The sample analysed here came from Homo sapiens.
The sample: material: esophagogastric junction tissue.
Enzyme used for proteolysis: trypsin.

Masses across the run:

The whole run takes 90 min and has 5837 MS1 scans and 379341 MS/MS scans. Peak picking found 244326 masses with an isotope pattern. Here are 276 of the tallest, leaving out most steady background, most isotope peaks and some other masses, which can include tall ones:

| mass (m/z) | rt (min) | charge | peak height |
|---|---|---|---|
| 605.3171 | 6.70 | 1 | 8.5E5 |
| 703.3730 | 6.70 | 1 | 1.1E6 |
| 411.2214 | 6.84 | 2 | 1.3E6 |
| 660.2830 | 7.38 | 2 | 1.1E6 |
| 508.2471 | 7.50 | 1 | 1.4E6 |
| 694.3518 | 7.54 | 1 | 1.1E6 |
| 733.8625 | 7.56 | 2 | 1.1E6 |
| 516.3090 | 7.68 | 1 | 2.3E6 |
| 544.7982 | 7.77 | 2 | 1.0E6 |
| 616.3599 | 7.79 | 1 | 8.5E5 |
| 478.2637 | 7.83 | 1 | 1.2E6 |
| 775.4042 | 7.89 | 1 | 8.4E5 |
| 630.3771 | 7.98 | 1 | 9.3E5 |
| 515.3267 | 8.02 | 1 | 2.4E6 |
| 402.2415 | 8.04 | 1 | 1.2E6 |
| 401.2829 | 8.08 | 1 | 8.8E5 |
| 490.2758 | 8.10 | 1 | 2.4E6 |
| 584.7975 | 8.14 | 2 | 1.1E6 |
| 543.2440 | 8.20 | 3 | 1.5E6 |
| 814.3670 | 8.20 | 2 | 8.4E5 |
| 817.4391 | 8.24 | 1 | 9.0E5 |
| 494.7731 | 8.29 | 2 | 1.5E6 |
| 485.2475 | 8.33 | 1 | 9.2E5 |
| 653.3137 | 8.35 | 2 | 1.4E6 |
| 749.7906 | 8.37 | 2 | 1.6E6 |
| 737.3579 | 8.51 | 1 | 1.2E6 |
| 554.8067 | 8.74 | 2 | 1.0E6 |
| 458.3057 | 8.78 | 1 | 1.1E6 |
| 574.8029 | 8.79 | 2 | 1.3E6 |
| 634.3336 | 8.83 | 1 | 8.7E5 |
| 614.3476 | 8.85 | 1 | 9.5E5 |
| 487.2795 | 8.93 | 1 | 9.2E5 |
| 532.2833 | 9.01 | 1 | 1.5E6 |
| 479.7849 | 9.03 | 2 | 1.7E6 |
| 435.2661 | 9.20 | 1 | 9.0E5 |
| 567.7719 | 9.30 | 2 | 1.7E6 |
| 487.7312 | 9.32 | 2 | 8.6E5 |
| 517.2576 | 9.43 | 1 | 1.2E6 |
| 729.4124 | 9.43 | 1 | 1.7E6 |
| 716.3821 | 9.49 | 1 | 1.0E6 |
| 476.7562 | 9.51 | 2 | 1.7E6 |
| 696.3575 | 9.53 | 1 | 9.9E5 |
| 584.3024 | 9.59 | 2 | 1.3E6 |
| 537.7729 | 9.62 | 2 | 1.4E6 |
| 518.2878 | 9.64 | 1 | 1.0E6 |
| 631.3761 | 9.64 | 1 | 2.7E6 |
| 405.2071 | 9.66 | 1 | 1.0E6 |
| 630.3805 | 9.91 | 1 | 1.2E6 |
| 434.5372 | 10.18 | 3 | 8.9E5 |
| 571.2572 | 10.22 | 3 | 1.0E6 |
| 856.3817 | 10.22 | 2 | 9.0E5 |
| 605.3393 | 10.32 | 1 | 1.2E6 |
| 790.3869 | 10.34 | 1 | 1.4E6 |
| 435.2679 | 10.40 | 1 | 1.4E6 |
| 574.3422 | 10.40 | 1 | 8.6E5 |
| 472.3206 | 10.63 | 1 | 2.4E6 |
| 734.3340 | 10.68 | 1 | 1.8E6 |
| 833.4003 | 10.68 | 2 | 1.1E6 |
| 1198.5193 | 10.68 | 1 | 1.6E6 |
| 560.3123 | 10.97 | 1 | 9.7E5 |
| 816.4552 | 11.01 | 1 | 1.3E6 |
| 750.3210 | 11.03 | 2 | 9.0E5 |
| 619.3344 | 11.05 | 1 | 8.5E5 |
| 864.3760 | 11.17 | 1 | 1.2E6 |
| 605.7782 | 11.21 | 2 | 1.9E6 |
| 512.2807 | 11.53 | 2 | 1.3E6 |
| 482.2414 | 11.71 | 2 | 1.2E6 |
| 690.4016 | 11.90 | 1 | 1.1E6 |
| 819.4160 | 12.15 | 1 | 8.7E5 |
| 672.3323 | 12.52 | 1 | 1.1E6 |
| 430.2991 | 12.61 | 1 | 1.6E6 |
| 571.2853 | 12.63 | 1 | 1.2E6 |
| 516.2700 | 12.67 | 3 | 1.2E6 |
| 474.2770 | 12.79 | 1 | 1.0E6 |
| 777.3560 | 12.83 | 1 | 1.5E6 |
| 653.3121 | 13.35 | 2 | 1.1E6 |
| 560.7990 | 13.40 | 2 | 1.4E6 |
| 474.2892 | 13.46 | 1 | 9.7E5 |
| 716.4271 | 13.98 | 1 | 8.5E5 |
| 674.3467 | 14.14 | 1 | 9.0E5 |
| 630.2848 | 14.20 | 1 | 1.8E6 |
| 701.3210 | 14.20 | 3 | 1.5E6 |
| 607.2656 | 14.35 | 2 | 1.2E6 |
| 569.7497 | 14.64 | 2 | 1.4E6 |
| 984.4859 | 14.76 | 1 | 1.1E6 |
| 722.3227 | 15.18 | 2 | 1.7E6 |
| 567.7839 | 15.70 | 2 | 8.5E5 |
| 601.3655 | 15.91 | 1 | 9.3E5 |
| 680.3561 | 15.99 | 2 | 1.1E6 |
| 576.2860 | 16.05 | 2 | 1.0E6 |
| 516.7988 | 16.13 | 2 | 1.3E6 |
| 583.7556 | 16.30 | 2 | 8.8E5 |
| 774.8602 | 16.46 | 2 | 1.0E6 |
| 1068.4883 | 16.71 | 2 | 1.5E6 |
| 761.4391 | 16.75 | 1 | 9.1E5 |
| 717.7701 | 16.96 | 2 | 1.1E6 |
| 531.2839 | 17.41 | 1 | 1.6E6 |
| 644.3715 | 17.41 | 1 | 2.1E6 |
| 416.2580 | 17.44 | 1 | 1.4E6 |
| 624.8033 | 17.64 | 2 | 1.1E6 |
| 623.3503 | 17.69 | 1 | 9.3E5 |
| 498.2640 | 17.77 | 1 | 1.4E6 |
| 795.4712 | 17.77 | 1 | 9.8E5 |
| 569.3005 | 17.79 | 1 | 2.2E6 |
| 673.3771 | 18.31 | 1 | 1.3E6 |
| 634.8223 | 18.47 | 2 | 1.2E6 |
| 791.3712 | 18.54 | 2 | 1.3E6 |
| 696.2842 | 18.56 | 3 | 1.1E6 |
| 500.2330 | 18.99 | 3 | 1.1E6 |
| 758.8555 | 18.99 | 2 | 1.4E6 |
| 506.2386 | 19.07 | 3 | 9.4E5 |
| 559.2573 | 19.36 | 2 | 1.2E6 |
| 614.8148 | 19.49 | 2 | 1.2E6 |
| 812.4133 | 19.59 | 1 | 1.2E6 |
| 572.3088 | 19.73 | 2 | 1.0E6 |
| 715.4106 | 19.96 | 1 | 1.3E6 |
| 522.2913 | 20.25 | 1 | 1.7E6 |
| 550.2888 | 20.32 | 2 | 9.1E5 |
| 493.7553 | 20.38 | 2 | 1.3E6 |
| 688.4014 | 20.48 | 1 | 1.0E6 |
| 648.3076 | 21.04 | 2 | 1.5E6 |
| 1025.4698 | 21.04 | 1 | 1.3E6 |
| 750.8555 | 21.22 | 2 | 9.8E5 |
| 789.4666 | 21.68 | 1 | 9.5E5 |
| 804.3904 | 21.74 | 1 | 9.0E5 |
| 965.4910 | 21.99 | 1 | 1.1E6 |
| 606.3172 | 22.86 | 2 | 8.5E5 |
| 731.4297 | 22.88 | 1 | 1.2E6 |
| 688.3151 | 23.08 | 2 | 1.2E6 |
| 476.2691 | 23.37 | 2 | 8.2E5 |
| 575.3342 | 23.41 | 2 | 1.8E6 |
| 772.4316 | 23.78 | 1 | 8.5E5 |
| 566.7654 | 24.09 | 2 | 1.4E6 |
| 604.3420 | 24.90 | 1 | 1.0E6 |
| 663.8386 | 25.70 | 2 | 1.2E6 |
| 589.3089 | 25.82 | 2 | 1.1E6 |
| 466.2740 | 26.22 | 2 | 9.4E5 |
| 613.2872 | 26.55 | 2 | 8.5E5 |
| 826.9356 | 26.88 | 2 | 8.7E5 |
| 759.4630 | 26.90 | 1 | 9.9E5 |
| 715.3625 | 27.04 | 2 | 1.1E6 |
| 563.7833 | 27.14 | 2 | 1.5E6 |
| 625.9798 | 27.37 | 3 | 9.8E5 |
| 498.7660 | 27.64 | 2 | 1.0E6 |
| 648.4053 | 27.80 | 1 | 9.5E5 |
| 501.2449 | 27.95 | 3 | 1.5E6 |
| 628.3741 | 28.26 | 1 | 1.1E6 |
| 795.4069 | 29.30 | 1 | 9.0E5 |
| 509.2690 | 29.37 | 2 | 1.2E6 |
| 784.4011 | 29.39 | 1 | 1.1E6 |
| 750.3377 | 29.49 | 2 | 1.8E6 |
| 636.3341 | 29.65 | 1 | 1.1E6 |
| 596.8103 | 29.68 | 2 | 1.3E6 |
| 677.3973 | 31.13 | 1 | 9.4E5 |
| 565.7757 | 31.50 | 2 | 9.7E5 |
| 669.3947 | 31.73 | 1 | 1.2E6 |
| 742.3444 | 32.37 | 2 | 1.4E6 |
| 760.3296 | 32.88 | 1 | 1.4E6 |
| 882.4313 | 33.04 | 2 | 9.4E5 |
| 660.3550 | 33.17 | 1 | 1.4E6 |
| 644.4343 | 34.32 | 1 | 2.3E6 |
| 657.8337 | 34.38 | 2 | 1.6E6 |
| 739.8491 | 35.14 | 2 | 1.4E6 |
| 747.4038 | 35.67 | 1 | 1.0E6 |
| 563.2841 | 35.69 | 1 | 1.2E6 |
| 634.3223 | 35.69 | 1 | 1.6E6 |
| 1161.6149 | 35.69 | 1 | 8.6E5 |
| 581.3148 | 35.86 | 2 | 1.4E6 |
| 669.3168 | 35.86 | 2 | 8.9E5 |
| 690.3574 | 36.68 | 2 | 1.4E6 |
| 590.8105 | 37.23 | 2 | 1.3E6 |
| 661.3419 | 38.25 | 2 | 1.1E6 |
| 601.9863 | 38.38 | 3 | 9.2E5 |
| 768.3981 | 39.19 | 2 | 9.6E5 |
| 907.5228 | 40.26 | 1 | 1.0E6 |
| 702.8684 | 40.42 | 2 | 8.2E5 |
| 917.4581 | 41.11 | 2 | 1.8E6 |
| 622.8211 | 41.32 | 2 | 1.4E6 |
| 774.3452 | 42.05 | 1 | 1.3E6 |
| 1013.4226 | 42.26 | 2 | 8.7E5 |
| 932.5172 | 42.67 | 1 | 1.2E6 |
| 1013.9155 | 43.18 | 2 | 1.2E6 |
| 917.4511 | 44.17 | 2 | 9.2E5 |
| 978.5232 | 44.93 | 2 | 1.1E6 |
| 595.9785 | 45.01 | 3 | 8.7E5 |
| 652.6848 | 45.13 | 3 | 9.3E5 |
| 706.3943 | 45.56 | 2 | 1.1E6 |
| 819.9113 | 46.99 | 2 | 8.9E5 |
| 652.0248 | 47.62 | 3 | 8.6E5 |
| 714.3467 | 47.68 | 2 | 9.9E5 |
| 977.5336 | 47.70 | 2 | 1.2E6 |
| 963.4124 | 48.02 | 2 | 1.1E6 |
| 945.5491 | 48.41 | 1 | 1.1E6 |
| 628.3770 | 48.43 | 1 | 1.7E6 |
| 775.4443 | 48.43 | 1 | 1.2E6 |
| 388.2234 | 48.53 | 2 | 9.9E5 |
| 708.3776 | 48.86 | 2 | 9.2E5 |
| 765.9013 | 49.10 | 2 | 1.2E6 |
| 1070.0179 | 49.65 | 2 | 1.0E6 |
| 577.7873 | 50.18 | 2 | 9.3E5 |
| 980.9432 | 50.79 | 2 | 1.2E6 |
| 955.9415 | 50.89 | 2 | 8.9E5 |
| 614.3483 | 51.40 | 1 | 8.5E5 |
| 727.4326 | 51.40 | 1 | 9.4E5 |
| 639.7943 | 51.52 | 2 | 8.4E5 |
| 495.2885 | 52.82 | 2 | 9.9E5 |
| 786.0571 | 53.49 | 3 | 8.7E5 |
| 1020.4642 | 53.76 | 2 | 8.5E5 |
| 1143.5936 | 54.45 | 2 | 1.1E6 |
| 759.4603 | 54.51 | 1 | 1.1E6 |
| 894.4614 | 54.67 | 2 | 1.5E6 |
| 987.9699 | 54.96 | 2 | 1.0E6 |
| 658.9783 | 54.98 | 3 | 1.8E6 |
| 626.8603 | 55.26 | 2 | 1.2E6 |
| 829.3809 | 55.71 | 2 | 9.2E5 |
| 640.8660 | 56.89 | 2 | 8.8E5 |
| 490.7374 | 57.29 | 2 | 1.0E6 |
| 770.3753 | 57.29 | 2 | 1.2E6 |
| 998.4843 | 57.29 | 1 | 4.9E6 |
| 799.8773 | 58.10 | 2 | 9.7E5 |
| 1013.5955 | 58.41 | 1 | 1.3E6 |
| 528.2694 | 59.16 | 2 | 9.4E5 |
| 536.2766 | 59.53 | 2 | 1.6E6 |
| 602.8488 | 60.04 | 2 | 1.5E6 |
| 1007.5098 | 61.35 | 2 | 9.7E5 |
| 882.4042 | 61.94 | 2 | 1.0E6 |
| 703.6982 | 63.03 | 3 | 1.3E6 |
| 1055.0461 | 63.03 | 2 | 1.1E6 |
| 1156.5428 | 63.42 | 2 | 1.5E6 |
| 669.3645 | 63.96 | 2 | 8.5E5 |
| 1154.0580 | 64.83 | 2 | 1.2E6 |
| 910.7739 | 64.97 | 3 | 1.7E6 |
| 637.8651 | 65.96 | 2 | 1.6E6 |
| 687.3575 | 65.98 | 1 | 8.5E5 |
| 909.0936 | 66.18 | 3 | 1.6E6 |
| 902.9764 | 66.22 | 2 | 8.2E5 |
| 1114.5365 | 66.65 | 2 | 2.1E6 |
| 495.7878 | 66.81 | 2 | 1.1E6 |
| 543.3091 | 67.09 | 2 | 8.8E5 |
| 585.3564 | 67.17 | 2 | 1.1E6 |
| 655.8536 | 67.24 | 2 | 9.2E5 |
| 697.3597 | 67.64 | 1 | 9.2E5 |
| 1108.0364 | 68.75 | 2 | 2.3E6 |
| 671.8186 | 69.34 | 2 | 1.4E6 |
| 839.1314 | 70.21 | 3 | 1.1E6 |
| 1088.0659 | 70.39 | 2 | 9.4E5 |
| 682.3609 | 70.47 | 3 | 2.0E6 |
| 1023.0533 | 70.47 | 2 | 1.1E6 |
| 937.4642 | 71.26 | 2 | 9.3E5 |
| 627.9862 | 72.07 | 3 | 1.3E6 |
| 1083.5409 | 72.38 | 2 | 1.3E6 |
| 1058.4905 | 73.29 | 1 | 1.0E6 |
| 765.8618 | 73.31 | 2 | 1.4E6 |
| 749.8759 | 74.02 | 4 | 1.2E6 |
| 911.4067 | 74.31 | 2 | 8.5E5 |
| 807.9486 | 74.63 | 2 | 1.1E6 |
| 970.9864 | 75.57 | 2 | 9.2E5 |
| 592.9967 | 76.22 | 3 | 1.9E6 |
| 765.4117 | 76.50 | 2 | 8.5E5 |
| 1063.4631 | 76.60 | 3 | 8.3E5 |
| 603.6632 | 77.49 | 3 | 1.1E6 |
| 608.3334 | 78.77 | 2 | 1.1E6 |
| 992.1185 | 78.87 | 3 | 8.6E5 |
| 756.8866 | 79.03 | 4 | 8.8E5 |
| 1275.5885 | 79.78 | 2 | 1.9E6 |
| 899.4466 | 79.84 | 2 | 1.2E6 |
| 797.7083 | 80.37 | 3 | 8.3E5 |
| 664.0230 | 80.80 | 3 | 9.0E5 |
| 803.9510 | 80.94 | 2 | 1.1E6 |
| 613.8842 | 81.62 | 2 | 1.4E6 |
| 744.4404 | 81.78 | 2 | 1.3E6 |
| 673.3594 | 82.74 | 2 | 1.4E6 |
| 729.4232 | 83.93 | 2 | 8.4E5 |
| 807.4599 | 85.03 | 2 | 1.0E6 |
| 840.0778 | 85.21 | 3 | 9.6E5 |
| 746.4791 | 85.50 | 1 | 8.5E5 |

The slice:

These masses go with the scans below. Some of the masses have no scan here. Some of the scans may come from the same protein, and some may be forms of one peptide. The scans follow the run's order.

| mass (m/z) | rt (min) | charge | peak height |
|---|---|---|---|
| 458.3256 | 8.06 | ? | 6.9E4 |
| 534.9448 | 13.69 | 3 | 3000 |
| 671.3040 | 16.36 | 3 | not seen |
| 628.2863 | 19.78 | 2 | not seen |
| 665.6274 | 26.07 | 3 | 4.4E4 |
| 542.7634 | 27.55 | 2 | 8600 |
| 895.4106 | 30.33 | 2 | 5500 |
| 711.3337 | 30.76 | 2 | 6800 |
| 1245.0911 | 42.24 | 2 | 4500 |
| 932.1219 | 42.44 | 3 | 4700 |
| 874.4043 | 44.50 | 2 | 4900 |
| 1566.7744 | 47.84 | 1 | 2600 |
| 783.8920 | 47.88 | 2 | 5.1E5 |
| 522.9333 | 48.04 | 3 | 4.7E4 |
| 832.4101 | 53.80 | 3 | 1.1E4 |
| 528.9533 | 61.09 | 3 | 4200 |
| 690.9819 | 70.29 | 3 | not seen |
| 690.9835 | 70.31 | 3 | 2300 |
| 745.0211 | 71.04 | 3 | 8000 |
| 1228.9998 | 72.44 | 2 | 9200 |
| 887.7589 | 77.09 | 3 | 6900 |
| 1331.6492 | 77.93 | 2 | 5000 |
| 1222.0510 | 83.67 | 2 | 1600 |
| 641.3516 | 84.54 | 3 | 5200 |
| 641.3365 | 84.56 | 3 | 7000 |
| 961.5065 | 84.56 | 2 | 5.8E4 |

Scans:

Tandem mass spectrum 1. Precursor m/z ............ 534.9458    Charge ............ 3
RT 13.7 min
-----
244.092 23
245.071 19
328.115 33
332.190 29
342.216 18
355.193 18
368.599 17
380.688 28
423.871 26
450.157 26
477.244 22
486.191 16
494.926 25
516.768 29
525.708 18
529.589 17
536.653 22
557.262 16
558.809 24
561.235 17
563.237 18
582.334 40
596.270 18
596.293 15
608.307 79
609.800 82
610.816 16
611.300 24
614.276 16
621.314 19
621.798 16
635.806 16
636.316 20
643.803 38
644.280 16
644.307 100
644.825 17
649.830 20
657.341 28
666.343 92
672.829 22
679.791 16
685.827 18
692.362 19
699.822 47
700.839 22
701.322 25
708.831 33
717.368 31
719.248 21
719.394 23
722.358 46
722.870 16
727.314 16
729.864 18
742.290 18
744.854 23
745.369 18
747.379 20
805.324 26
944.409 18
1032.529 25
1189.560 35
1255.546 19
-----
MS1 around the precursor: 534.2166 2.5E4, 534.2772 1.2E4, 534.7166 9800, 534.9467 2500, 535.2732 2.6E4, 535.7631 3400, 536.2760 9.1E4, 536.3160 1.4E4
Sequence: [Carbamidomethyl]-LTIGEGQQHHLGGAK (0.40); other (0.60)
Matched peaks: y4 332.190, y6 +HL 582.334, y7 +H 719.394, y10 +GQQ 1032.529, y10 2+ 516.768, y12 2+ +GE 609.800, y13 2+ +I 666.343, y13-H2O 2+ 657.341, internal-GEG 244.092

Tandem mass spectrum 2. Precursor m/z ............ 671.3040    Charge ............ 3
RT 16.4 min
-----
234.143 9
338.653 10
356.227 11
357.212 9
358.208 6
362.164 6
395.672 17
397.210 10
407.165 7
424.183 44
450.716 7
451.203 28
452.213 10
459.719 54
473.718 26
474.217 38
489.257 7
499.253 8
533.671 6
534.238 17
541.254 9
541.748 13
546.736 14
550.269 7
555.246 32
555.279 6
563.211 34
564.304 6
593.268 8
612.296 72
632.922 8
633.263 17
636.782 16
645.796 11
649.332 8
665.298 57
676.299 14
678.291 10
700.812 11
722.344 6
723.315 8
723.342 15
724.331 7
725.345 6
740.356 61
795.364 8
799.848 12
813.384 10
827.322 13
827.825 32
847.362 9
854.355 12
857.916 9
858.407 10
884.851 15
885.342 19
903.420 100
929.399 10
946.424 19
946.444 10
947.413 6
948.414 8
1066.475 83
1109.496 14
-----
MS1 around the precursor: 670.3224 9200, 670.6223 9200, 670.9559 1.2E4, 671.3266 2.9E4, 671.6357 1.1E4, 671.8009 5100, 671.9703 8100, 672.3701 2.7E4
Sequence: C[Carbamidomethyl]HAGHLNGVYYQGGTYSK (0.99)
Matched peaks: y2 +SK 234.143, y3 +Y 397.210, y5 +GT 555.279, y6 +G 612.296, y7 +Q 740.356, y8 +Y 903.420, y8 2+ 452.213, y9 +Y 1066.475, y13 2+ 725.345, y16 2+ +AGH 857.916, b5 563.211, b6 +L 676.299, b6 2+ 338.653, b7 2+ +N 395.672, b8 +G 847.362, b8 2+ 424.183, b9 +V 946.424, b9 2+ 473.718, b10 +Y 1109.496, b10 2+ 555.246, b11 2+ +Y 636.782, b12 2+ +Q 700.812, y7-H2O 722.344, y7-NH3 723.342, y7-NH3 2+ 362.164, y15-H2O 2+ 813.384, b9-NH3 929.399, b10-NH3 2+ 546.736, b15-NH3 2+ 799.848, prec-H2O 3+ 665.298

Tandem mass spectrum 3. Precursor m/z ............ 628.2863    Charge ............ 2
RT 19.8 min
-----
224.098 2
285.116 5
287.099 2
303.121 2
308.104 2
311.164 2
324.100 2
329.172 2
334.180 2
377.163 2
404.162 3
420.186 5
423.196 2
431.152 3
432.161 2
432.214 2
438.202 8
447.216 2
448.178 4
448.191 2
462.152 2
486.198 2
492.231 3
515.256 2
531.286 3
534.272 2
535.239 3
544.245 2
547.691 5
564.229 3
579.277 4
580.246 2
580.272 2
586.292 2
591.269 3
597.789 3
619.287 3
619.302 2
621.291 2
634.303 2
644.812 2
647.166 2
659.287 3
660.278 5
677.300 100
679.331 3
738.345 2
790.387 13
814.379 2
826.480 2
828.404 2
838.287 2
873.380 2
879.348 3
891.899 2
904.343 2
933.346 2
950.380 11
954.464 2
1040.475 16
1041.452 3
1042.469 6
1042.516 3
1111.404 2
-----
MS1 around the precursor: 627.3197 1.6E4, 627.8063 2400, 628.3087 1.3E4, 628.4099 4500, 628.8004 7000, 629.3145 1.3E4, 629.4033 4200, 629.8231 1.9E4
Sequence: SQSYIPTSGC[Carbamidomethyl]R (0.90)
Matched peaks: y5 580.246, y6 +P 677.300, y7 +I 790.387, y9 +SY 1040.475, b5 579.277, y6-H2O 659.287, y6-NH3 660.278, b3-H2O 285.116, b4-H2O 448.178, prec-H2O 2+ 619.287

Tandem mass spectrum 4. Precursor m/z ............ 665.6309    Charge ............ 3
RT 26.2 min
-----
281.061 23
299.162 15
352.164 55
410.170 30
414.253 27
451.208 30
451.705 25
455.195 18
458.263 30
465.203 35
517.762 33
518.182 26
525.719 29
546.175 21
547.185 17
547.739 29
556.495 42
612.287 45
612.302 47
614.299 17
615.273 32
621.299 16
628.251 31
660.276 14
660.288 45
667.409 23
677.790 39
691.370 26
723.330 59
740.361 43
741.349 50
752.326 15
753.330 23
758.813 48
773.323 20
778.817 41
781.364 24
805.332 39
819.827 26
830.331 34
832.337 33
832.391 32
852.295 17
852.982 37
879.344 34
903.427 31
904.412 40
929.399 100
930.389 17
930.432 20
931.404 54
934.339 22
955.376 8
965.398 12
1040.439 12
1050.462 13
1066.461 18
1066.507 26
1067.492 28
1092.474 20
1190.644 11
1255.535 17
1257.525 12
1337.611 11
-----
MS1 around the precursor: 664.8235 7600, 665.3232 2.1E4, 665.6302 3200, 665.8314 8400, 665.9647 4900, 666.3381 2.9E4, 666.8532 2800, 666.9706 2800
Sequence: C[Carbamidomethyl]HAGHLN[Ammonia-loss]GVYYQGGTYSK (0.35); other (0.65)
Matched peaks: y6 612.302, y7 +Q 740.361, y8 +Y 903.427, y12 2+ 660.288, y17 3+ 612.287, b7 773.323, b8 +G 830.331, b9 +V 929.399, b9 2+ 465.203, b10 +Y 1092.474, b11 +Y 1255.535, y7-NH3 723.330, internal-YYQ 455.195

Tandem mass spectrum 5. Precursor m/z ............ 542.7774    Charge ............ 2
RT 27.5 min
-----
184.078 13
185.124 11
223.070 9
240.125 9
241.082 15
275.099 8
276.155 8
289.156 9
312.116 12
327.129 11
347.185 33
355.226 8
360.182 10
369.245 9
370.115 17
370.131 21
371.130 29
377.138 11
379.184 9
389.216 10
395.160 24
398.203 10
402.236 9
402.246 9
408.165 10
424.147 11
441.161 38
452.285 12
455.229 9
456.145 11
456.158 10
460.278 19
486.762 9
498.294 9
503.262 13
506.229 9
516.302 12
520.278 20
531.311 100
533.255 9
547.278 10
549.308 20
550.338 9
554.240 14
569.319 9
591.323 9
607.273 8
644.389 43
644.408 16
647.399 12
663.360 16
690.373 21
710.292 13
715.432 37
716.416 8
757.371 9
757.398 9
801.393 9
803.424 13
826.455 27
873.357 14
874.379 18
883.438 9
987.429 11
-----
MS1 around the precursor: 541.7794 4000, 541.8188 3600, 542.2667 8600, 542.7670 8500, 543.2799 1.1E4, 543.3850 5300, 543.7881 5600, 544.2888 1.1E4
Sequence: [Glu->pyro-Glu]-EEEAIALAEK (0.75); other (0.25)
Matched peaks: y2 +EK 276.155, y4 +LA 460.278, y5 +A 531.311, y6 +I 644.389, y7 +A 715.432, b2 +[Glu->pyro-Glu]-EE 241.082, b3 +E 370.131, b4 +A 441.161, b5 +I 554.240, y8-H2O 826.455, b2-H2O 223.070, b6-H2O 607.273

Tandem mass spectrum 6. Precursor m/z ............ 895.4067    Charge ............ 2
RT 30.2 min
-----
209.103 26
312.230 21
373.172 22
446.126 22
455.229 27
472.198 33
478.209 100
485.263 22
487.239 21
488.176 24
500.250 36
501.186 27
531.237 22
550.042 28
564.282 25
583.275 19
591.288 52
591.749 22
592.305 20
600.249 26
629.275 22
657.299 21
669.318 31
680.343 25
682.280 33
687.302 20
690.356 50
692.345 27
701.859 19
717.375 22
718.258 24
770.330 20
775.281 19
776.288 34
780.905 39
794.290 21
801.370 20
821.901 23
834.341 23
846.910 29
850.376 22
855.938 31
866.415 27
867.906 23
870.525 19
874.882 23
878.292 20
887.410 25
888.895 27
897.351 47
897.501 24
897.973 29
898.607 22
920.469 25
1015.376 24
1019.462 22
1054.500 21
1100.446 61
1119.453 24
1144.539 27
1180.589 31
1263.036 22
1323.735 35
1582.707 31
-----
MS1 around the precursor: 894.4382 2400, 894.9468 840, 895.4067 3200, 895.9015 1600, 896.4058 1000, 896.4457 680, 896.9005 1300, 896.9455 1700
Sequence: HAYC[Carbamidomethyl]ENPDIVLC[Carbamidomethyl]GNK (0.50); other (0.50)
Matched peaks: y4 478.209, y5 +L 591.288, y6 +V 690.356, b2 +HA 209.103, b6 775.281, b9 +PDI 1100.446, b10-NH3 2+ 591.749

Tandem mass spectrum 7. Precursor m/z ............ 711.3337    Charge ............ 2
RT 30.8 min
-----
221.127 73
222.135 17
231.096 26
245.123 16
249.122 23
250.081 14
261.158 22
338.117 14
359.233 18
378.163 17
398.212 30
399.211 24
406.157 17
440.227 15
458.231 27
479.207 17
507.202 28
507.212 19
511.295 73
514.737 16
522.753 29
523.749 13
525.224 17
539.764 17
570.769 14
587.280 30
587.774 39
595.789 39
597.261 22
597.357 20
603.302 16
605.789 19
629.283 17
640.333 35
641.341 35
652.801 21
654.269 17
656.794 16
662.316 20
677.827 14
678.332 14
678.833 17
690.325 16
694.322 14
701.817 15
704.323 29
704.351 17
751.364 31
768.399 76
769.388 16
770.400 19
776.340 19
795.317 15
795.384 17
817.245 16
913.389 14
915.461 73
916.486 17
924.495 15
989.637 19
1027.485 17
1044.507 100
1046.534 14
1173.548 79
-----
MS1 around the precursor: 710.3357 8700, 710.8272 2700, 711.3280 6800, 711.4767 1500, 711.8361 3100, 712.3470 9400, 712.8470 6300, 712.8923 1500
Sequence: TFEEFQELHNK (0.99)
Matched peaks: y2 +NK 261.158, y3 +H 398.212, y4 +L 511.295, y5 +E 640.333, y6 +Q 768.399, y7 +F 915.461, y7 2+ 458.231, y8 +E 1044.507, y8 2+ 522.753, y9 +E 1173.548, y9 2+ 587.280, b2 +TF 249.122, b3 +E 378.163, b4 +E 507.212, b5 +F 654.269, y6-NH3 751.364, y8-NH3 1027.485, b10-H2O 2+ 629.283, a2 221.127, internal-FEE 406.157

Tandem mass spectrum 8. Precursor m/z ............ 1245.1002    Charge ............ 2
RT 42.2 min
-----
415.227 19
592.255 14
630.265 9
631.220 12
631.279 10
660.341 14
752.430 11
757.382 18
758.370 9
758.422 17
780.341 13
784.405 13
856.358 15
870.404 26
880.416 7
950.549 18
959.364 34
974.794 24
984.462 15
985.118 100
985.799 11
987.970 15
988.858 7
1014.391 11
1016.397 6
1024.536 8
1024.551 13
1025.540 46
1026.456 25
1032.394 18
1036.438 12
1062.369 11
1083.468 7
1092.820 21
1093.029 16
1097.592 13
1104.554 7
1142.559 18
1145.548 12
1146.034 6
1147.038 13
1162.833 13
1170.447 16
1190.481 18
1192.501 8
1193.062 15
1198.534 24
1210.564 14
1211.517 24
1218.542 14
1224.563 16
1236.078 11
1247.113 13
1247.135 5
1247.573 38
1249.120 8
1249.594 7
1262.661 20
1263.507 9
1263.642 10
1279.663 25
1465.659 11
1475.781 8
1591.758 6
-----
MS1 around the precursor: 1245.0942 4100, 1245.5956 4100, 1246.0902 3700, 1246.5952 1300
Sequence: LSQADDPDDGPVPGTPGLPGSTGNPK (0.90)
Matched peaks: y4 415.227, y7 +GST 660.341, y8 +P 757.382, y11 +PGL 1024.536, y14 +PGT 1279.663, y16 +PV 1475.781, y21 2+ 987.970, b6 630.265, b10 1014.391, b15 1465.659, b12-H2O 1192.501, prec-H2O 2+ 1236.078

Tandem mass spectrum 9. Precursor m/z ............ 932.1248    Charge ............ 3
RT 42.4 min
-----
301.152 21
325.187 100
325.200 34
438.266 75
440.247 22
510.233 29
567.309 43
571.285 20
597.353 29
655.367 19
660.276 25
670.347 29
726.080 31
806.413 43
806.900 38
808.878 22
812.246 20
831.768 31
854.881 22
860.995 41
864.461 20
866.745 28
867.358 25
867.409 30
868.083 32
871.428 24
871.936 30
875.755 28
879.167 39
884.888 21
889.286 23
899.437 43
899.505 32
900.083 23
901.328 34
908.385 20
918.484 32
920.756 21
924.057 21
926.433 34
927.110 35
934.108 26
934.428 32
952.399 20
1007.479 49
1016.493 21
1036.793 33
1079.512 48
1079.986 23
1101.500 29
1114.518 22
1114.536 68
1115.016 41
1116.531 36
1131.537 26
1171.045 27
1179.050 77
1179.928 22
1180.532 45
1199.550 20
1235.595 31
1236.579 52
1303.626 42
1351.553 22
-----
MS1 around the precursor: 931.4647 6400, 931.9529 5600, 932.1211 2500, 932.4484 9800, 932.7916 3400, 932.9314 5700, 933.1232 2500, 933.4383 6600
Sequence: [Delta:H(2)C(2)]-VAQLEAQC[Carbamidomethyl]QEPC[Carbamidomethyl]KDTVQIHDITGK (0.40); other (0.60)
Matched peaks: y6 670.347, y14 2+ 806.413, y19 2+ 1114.518, y20 2+ +E 1179.050, y21 2+ +L 1235.595, y22 3+ +Q 866.745, b3 +[Delta:H(2)C(2)]-VAQ 325.187, b4 +L 438.266, b5 +E 567.309, b8 +AQC[Carbamidomethyl] 926.433, b19 2+ 1131.537, b20-NH3 2+ 1180.532, b21-H2O 2+ 1236.579, y19 2+ iso1 1115.016

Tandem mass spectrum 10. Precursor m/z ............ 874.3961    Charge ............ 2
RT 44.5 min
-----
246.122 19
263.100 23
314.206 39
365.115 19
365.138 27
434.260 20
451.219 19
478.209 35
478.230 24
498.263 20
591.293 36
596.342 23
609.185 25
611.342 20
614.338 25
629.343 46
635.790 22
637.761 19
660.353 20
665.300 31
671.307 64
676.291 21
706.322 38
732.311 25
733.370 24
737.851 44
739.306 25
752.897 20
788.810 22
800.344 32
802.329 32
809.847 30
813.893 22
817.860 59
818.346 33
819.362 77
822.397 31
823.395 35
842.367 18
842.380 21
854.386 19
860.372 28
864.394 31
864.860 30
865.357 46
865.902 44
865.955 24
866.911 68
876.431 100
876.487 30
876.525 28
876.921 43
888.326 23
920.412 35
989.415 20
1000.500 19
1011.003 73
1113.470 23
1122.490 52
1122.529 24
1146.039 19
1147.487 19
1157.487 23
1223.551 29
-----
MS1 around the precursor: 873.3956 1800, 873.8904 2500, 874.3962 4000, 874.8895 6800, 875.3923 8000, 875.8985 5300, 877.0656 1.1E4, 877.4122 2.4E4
Sequence: IC[Carbamidomethyl]GFLDIEEHENSGK (0.99)
Matched peaks: y6 671.307, y7 +E 800.344, y10 +DIE 1157.487, y11 2+ +L 635.790, y13 2+ +GF 737.851, y14 2+ +C[Carbamidomethyl] 817.860, b4 478.209, b5 +L 591.293, b6 +D 706.322, a2 246.122, prec-NH3 2+ 865.902

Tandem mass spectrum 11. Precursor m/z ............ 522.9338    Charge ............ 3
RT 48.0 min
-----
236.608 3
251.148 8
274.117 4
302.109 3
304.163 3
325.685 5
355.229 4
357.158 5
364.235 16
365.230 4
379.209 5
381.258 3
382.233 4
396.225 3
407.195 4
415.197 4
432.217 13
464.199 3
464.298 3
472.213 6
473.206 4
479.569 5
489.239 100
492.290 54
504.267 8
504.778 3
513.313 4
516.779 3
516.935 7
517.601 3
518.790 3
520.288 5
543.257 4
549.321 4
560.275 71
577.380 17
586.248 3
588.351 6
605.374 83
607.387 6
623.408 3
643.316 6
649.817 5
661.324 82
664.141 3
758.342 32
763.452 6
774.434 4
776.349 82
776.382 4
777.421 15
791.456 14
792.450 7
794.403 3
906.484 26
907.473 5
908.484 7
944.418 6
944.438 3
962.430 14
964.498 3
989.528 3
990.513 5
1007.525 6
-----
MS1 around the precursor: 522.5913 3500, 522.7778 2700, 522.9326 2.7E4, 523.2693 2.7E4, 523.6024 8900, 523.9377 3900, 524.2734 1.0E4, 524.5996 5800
Sequence: IHLQLWDTAGQER (0.99)
Matched peaks: y2 +ER 304.163, y3 +Q 432.217, y4 +G 489.239, y5 +A 560.275, y6 +T 661.324, y7 +D 776.349, y8 +W 962.430, b2 +IH 251.148, b3 +L 364.235, b4 +Q 492.290, b5 +L 605.374, b6 +W 791.456, b6 2+ 396.225, b7 +D 906.484, b8 +T 1007.525, b8 2+ 504.267, y3-NH3 415.197, y4-NH3 472.213, y4-NH3 2+ 236.608, y5-NH3 543.257, y6-H2O 643.316, y7-H2O 758.342, y8-H2O 944.418, y8-NH3 2+ 473.206, y11-H2O 2+ 649.817, b5-NH3 588.351, b6-NH3 774.434, b8-H2O 989.528, b8-NH3 990.513, a4 464.298, a5 577.380, a6 763.452, prec-H2O 3+ 516.935, internal-WD-CO 274.117, internal-WD 302.109, internal-HLQ 379.209

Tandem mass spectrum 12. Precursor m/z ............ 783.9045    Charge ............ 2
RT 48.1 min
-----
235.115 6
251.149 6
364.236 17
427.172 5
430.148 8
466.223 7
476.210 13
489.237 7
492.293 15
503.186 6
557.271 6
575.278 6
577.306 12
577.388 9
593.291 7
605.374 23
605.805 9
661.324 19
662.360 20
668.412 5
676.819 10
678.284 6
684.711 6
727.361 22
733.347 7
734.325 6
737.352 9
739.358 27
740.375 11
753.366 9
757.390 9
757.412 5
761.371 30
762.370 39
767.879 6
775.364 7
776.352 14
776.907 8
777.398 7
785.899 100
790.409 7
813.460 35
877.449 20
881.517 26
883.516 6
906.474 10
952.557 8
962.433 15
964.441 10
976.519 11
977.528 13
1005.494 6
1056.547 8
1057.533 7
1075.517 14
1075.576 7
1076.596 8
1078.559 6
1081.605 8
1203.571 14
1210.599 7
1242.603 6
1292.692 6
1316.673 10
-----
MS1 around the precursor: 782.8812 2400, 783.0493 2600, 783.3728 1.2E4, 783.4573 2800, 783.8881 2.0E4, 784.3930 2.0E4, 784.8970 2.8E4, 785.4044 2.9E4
Same neutral mass as scan 11, in a different charge state and at about the same time. Shared peaks include that scan's b3, b4, b5, b7, y4, y6, y7 and y8.
Sequence: IHLQLWDTAGQER (0.99)
Matched peaks: y4 489.237, y6 +TA 661.324, y7 +D 776.352, y8 +W 962.433, y9 +L 1075.517, y10 +Q 1203.571, y11 +L 1316.673, y12 2+ +H 727.361, b2 +IH 251.149, b3 +L 364.236, b4 +Q 492.293, b5 +L 605.374, b7 +WD 906.474, b9 +TA 1078.559, y10-H2O 2+ 593.291

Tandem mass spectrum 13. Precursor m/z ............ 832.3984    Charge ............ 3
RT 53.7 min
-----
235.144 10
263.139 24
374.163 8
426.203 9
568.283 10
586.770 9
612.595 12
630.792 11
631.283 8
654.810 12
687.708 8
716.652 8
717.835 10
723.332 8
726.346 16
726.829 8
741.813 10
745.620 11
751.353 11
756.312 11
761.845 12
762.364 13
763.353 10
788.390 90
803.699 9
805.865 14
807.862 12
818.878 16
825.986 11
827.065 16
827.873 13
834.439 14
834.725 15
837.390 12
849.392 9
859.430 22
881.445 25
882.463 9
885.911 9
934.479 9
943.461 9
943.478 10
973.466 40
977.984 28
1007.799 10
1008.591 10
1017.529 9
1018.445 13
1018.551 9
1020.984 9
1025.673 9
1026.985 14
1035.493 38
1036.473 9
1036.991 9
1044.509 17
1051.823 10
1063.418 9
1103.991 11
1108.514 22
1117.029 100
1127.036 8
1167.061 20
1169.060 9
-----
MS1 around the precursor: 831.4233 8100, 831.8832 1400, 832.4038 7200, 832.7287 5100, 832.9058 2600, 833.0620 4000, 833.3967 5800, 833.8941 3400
Sequence: YVYDALRPQDTEANATTYFTR (0.99)
Matched peaks: y6 788.390, y7 +A 859.430, y8 +N 973.466, y9 +A 1044.509, y14 2+ 807.862, y15 2+ +R 885.911, y17 2+ +AL 977.984, y18 2+ +D 1035.493, y19 2+ +Y 1117.029, b2 +YV 263.139, b3 +Y 426.203, b7 881.445, b12 2+ 726.346, b14 2+ +AN 818.878, b18 2+ 1036.991, y4-H2O 568.283, y18-NH3 2+ 1026.985, y19-NH3 2+ 1108.514, b12-NH3 2+ 717.835, a2 235.144

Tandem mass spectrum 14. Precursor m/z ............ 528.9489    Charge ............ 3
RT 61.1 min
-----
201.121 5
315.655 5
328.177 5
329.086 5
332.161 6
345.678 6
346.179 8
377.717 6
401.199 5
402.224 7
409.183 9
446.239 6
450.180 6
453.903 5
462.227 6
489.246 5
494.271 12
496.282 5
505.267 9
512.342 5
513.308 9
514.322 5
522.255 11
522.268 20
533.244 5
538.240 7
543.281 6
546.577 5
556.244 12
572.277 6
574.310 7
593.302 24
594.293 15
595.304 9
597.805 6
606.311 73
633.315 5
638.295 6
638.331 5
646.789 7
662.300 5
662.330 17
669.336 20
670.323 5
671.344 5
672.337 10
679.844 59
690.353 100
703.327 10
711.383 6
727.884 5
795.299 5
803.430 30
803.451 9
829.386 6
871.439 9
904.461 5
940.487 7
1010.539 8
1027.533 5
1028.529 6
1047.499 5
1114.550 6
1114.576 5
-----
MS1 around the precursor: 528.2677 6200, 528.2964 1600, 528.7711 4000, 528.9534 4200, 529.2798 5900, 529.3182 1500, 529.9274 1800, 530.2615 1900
Sequence: LLFPSSHLPSFPSR (0.99)
Matched peaks: y5 593.302, y6 +P 690.353, y6 2+ 345.678, y7 +L 803.451, y7 2+ 402.224, y8 +H 940.487, y9 +S 1027.533, y10 +S 1114.576, y11 2+ +P 606.311, y12 2+ +F 679.844, y4-NH3 489.246, y6-H2O 672.337, y9-H2O 2+ 505.267, y11-NH3 2+ 597.805, y12-NH3 2+ 671.344, y13-NH3 2+ 727.884, internal-FPS 332.161, internal-PSSH 409.183, internal-PSSHL 522.268, y9 iso1 1028.529

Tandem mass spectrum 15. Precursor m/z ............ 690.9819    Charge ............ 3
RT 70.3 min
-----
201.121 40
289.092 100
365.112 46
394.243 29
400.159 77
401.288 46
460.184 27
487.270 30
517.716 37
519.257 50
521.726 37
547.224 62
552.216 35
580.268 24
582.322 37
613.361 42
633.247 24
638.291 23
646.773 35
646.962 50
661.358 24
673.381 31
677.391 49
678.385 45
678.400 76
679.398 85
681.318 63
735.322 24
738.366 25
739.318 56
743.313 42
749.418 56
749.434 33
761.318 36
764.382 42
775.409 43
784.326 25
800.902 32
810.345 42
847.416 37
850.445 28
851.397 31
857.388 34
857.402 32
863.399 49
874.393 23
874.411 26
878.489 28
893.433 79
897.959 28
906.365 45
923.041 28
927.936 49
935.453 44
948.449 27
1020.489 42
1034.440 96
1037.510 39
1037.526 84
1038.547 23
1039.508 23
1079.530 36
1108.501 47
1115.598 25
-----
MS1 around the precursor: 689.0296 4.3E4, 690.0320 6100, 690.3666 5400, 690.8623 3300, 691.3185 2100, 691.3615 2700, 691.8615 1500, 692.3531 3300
Sequence: FHDFVDLC[Carbamidomethyl]C[Carbamidomethyl]QAYNLIR (0.99)
Matched peaks: y3 +LIR 401.288, y5 +YN 678.400, y6 +A 749.434, y8 +C[Carbamidomethyl]Q 1037.526, y8 2+ 519.257, b3 +FHD 400.159, b4 +F 547.224, b6 +VD 761.318, b7 +L 874.411, b8 +C[Carbamidomethyl] 1034.440, b8 2+ 517.716, y5-NH3 661.358, y8-NH3 1020.489, b6-H2O 743.313

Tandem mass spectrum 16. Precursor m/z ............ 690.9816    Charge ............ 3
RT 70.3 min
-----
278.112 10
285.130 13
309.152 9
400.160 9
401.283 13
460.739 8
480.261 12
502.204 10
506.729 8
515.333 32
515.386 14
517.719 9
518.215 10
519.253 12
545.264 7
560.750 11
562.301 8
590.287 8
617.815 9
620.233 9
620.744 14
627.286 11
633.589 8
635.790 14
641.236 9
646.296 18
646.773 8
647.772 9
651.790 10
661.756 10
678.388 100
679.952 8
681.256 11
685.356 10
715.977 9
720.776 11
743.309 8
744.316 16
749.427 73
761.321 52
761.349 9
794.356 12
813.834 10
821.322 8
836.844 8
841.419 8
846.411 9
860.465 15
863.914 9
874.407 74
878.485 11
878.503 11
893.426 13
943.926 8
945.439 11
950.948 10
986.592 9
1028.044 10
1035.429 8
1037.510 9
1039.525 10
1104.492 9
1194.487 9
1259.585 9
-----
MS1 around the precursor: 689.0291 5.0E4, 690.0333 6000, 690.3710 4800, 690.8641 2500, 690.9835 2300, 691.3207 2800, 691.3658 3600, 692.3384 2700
The same precursor as scan 15 and at about the same time. Shared peaks include that scan's b6, b7, b8 2+, y3, y5, y6, y8 and y8 2+.
Sequence: FHDFVDLC[Carbamidomethyl]C[Carbamidomethyl]QAYNLIR (0.99)
Matched peaks: y3 +LIR 401.283, y4 +N 515.333, y5 +Y 678.388, y6 +A 749.427, y8 +C[Carbamidomethyl]Q 1037.510, y8 2+ 519.253, b2 +FH 285.130, b3 +D 400.160, b5 +FV 646.296, b6 +D 761.321, b7 +L 874.407, b8 2+ +C[Carbamidomethyl] 517.719, b9 +C[Carbamidomethyl] 1194.487, b10 2+ +Q 661.756, y7-NH3 860.465, b6-H2O 743.309, a7 846.411, internal-YN 278.112

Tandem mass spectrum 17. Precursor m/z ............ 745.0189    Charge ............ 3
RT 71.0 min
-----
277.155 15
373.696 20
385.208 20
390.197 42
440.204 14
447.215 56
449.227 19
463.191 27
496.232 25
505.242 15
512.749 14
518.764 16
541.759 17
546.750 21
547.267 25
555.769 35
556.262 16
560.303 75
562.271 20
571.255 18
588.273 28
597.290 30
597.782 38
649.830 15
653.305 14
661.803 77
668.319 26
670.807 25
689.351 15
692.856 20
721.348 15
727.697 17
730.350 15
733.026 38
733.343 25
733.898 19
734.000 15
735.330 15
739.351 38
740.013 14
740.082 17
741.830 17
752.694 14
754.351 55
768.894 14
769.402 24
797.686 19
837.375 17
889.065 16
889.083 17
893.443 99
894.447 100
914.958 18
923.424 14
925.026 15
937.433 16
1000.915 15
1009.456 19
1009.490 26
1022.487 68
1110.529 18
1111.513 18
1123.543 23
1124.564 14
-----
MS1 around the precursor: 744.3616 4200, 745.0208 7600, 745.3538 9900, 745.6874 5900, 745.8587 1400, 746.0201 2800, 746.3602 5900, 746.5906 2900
Sequence: unknown

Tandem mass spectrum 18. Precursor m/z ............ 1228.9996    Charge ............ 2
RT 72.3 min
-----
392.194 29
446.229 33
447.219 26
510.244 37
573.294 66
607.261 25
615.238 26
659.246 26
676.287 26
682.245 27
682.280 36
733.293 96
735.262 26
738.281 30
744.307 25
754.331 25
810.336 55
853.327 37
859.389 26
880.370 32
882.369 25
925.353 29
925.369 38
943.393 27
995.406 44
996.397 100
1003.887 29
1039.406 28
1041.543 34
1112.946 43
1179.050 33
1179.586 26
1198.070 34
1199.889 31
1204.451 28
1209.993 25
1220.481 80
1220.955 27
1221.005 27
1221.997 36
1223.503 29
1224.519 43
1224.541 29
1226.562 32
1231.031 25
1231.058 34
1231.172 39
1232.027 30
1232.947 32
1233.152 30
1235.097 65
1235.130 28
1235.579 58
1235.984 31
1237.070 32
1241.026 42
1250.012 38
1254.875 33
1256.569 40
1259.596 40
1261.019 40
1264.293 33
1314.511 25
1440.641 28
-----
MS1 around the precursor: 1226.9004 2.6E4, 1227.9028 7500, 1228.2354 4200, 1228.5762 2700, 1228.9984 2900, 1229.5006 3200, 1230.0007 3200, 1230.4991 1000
Sequence: AYFAGGDAGDAFDGFDFGDDPSDK (0.90)
Matched peaks: y4 446.229, y6 +DD 676.287, y7 +G 733.293, y8 +F 880.370, y9 +D 995.406, y12 +DGF 1314.511, b5 510.244, b7 +GD 682.280, b9 +AG 810.336, b10 +D 925.369, b11 +A 996.397, y6-NH3 659.246, prec-NH3 2+ 1220.481

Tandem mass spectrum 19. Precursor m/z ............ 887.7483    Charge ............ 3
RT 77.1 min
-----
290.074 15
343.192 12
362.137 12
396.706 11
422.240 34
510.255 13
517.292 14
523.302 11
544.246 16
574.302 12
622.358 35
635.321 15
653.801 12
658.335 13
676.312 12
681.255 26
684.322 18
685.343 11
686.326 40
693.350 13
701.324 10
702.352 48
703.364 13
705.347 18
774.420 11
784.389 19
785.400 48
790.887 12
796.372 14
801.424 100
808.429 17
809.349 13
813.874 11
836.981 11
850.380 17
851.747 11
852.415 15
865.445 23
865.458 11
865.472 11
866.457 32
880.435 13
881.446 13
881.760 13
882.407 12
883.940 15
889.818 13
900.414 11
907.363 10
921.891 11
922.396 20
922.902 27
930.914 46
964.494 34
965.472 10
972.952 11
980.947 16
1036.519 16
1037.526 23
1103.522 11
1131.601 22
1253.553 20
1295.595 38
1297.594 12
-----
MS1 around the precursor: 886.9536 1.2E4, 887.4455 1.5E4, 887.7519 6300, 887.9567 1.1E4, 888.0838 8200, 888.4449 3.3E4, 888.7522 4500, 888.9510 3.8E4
Sequence: ANQQFLVYC[Carbamidomethyl]EIDGSGNGWTVFQK (0.90)
Matched peaks: y3 +FQK 422.240, y5 +TV 622.358, y6 +W 808.429, y7 +G 865.458, y9 +GN 1036.519, y12 +DGS 1295.595, y16 2+ 930.914, b6 702.352, b7 +V 801.424, b8 +Y 964.494, b10 +C[Carbamidomethyl]E 1253.553, y9-NH3 2+ 510.255, y16-H2O 2+ 921.891, y16-NH3 2+ 922.396, b6-NH3 685.343, b7-NH3 784.389, prec-H2O 3+ 881.760, y16-NH3 2+ iso1 922.902

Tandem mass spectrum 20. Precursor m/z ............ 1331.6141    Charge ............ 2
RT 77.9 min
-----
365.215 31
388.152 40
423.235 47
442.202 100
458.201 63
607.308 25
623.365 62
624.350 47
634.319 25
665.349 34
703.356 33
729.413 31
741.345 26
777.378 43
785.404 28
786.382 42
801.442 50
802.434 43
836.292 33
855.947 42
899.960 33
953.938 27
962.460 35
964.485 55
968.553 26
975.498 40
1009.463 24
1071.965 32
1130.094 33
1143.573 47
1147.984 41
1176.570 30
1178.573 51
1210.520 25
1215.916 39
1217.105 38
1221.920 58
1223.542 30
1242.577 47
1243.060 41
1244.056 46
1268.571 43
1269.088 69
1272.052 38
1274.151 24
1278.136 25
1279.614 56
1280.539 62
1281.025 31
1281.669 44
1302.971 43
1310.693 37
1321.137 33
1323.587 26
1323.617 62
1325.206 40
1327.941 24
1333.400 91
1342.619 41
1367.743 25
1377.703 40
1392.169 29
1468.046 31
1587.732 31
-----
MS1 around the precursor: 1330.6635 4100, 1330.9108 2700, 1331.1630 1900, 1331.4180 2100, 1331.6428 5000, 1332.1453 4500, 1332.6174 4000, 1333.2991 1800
Sequence: no peptide assigned

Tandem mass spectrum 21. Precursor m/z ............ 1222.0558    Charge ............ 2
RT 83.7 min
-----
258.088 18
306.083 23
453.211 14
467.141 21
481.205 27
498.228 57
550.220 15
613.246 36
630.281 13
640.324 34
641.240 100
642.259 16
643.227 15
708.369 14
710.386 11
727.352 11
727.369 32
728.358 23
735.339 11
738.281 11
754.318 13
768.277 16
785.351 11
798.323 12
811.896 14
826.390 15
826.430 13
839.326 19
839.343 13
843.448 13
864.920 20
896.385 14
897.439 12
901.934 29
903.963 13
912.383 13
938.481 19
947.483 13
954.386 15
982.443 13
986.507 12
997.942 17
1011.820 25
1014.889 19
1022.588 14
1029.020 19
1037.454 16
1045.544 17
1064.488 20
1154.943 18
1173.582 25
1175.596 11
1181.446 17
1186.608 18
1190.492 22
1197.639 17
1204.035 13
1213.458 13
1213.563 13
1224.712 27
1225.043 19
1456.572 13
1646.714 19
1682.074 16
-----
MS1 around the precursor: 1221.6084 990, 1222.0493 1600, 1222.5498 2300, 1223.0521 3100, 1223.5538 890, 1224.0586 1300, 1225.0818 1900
Sequence: [Delta:H(2)C(2)]-FGSYC[Carbamidomethyl]PTTC[Carbamidomethyl]GIADFLSTYQTK (0.40); other (0.60)
Matched peaks: y5 640.324, y6 +S 727.369, y10 1173.582, y16 2+ 901.934, b4 481.205, b5 +C[Carbamidomethyl] 641.240, b6 +P 738.281, b7 +T 839.343, b13 1456.572, a4 453.211, a5 613.246

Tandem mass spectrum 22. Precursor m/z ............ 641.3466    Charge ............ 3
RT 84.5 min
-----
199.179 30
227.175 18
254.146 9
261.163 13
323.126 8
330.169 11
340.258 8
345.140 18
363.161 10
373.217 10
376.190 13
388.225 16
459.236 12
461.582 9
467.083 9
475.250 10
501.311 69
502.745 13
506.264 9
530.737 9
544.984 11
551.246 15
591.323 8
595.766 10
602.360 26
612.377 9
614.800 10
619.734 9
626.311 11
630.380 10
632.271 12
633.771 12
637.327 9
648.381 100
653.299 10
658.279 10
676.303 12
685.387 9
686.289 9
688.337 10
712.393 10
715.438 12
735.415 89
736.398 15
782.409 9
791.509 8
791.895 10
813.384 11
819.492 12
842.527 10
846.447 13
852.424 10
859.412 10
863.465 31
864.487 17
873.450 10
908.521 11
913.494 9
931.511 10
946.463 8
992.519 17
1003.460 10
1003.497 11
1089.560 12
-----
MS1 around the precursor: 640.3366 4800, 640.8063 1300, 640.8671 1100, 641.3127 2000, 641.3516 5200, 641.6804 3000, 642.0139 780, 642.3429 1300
Sequence: LLLFDLTNEQSFLNVR (0.99)
Matched peaks: y3 +NVR 388.225, y4 +L 501.311, y5 +F 648.381, y6 +S 735.415, y7 +Q 863.465, y8 +E 992.519, y13 2+ 791.895, b2 +LL 227.175, b3 +L 340.258, b5 +FD 602.360, b6 +L 715.438, y7-NH3 846.447, b8-NH3 913.494, a2 199.179, internal-TNE 345.140

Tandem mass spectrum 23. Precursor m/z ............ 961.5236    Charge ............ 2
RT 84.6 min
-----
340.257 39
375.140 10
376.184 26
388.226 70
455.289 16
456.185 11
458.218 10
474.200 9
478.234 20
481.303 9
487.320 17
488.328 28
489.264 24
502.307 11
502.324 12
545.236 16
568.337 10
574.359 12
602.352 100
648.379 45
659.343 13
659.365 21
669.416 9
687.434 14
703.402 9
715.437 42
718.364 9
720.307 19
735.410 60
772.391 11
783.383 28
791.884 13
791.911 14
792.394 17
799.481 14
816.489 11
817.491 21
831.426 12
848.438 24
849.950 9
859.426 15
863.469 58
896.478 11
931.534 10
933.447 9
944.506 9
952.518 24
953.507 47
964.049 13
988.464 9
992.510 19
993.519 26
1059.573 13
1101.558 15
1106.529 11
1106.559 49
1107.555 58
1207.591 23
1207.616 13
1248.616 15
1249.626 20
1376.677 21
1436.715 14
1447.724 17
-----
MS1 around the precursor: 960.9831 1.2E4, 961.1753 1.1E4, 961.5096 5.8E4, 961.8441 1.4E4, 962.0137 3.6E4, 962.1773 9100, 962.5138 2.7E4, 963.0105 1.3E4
Same neutral mass as scan 22, at another charge and at about the same time. The peaks in common include that scan's b5, b6, y3, y5, y6, y7, y8 and y13 2+.
Sequence: LLLFDLTNEQSFLNVR (0.99)
Matched peaks: y3 +NVR 388.226, y5 +FL 648.379, y6 +S 735.410, y7 +Q 863.469, y8 +E 992.510, y9 +N 1106.559, y10 +T 1207.616, y12 2+ +DL 718.364, y13 2+ +F 791.884, y14 2+ +L 848.438, b3 +LLL 340.257, b4 +F 487.320, b5 +D 602.352, b6 +L 715.437, b7 +T 816.489, b9 +NE 1059.573, y13-NH3 2+ 783.383, y15-NH3 2+ 896.478, a5 574.359, prec-H2O 2+ 952.518, internal-LFD 376.184, y9 iso1 1107.555

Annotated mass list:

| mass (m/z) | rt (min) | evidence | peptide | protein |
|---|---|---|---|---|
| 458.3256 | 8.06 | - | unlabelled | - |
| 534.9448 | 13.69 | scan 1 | [Carbamidomethyl]-LTIGEGQQHHLGGAK (only a guess) | FGG, if the peptide is right |
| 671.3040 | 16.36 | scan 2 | C[Carbamidomethyl]HAGHLNGVYYQGGTYSK | FGG |
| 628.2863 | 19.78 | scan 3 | SQSYIPTSGC[Carbamidomethyl]R | PLEKHA2 |
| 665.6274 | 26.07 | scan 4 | C[Carbamidomethyl]HAGHLN[Ammonia-loss]GVYYQGGTYSK (only a guess) | FGG, if the peptide is right |
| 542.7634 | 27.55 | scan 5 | [Glu->pyro-Glu]-EEEAIALAEK (uncertain) | RAB27A, if the peptide is right |
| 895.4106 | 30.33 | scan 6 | HAYC[Carbamidomethyl]ENPDIVLC[Carbamidomethyl]GNK (uncertain) | RAB27A, if the peptide is right |
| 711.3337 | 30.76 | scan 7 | TFEEFQELHNK | PIK3C2B |
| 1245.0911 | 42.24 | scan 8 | LSQADDPDDGPVPGTPGLPGSTGNPK | SPNS1 |
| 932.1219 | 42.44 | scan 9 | [Delta:H(2)C(2)]-VAQLEAQC[Carbamidomethyl]QEPC[Carbamidomethyl]KDTVQIHDITGK (only a guess) | FGG, if the peptide is right |
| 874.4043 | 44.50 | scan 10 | IC[Carbamidomethyl]GFLDIEEHENSGK | PLEKHA2 |
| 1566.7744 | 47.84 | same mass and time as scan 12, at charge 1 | IHLQLWDTAGQER | RAB27A |
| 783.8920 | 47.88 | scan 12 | IHLQLWDTAGQER | RAB27A |
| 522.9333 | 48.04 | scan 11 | IHLQLWDTAGQER | RAB27A |
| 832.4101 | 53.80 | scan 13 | YVYDALRPQDTEANATTYFTR | PIK3C2B |
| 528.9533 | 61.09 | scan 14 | LLFPSSHLPSFPSR | PIK3C2B |
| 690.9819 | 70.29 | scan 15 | FHDFVDLC[Carbamidomethyl]C[Carbamidomethyl]QAYNLIR | PIK3C2B |
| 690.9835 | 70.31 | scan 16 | FHDFVDLC[Carbamidomethyl]C[Carbamidomethyl]QAYNLIR | PIK3C2B |
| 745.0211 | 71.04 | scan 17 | unlabelled | - |
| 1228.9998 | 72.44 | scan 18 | AYFAGGDAGDAFDGFDFGDDPSDK | FGG |
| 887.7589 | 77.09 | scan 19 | ANQQFLVYC[Carbamidomethyl]EIDGSGNGWTVFQK | FGG |
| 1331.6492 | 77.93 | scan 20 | unlabelled | - |
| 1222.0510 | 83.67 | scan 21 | [Delta:H(2)C(2)]-FGSYC[Carbamidomethyl]PTTC[Carbamidomethyl]GIADFLSTYQTK (only a guess) | FGG, if the peptide is right |
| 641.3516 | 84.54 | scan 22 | LLLFDLTNEQSFLNVR | RAB27A |
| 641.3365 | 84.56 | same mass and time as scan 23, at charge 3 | LLLFDLTNEQSFLNVR | RAB27A |
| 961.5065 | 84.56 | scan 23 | LLLFDLTNEQSFLNVR | RAB27A |

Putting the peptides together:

- Scans 2, 18 and 19: 3 peptides of Fibrinogen gamma chain (FGG, P02679). These scans cover residues 200-222, 305-328 and 365-382 of its 453 residues. Scans 1, 4, 9 and 21 may belong here too.
- Scans 3 and 10: 2 peptides of Pleckstrin homology domain-containing family A member 2 (PLEKHA2, Q9HB19). These scans cover residues 10-24 and 182-192 of its 425 residues.
- Scans 7, 13, 14, 15 and 16: 4 peptides of Phosphatidylinositol 4-phosphate 3-kinase C2 domain-containing subunit beta (PIK3C2B, O00750). These scans cover residues 1254-1269, 1298-1318, 1405-1415 and 1418-1431 of its 1634 residues.
- Scans 11, 12, 22 and 23: 2 peptides of Ras-related protein Rab-27A (RAB27A, P51159). These scans cover residues 68-80 and 96-111 of its 221 residues. Scans 5 and 6 may belong here too.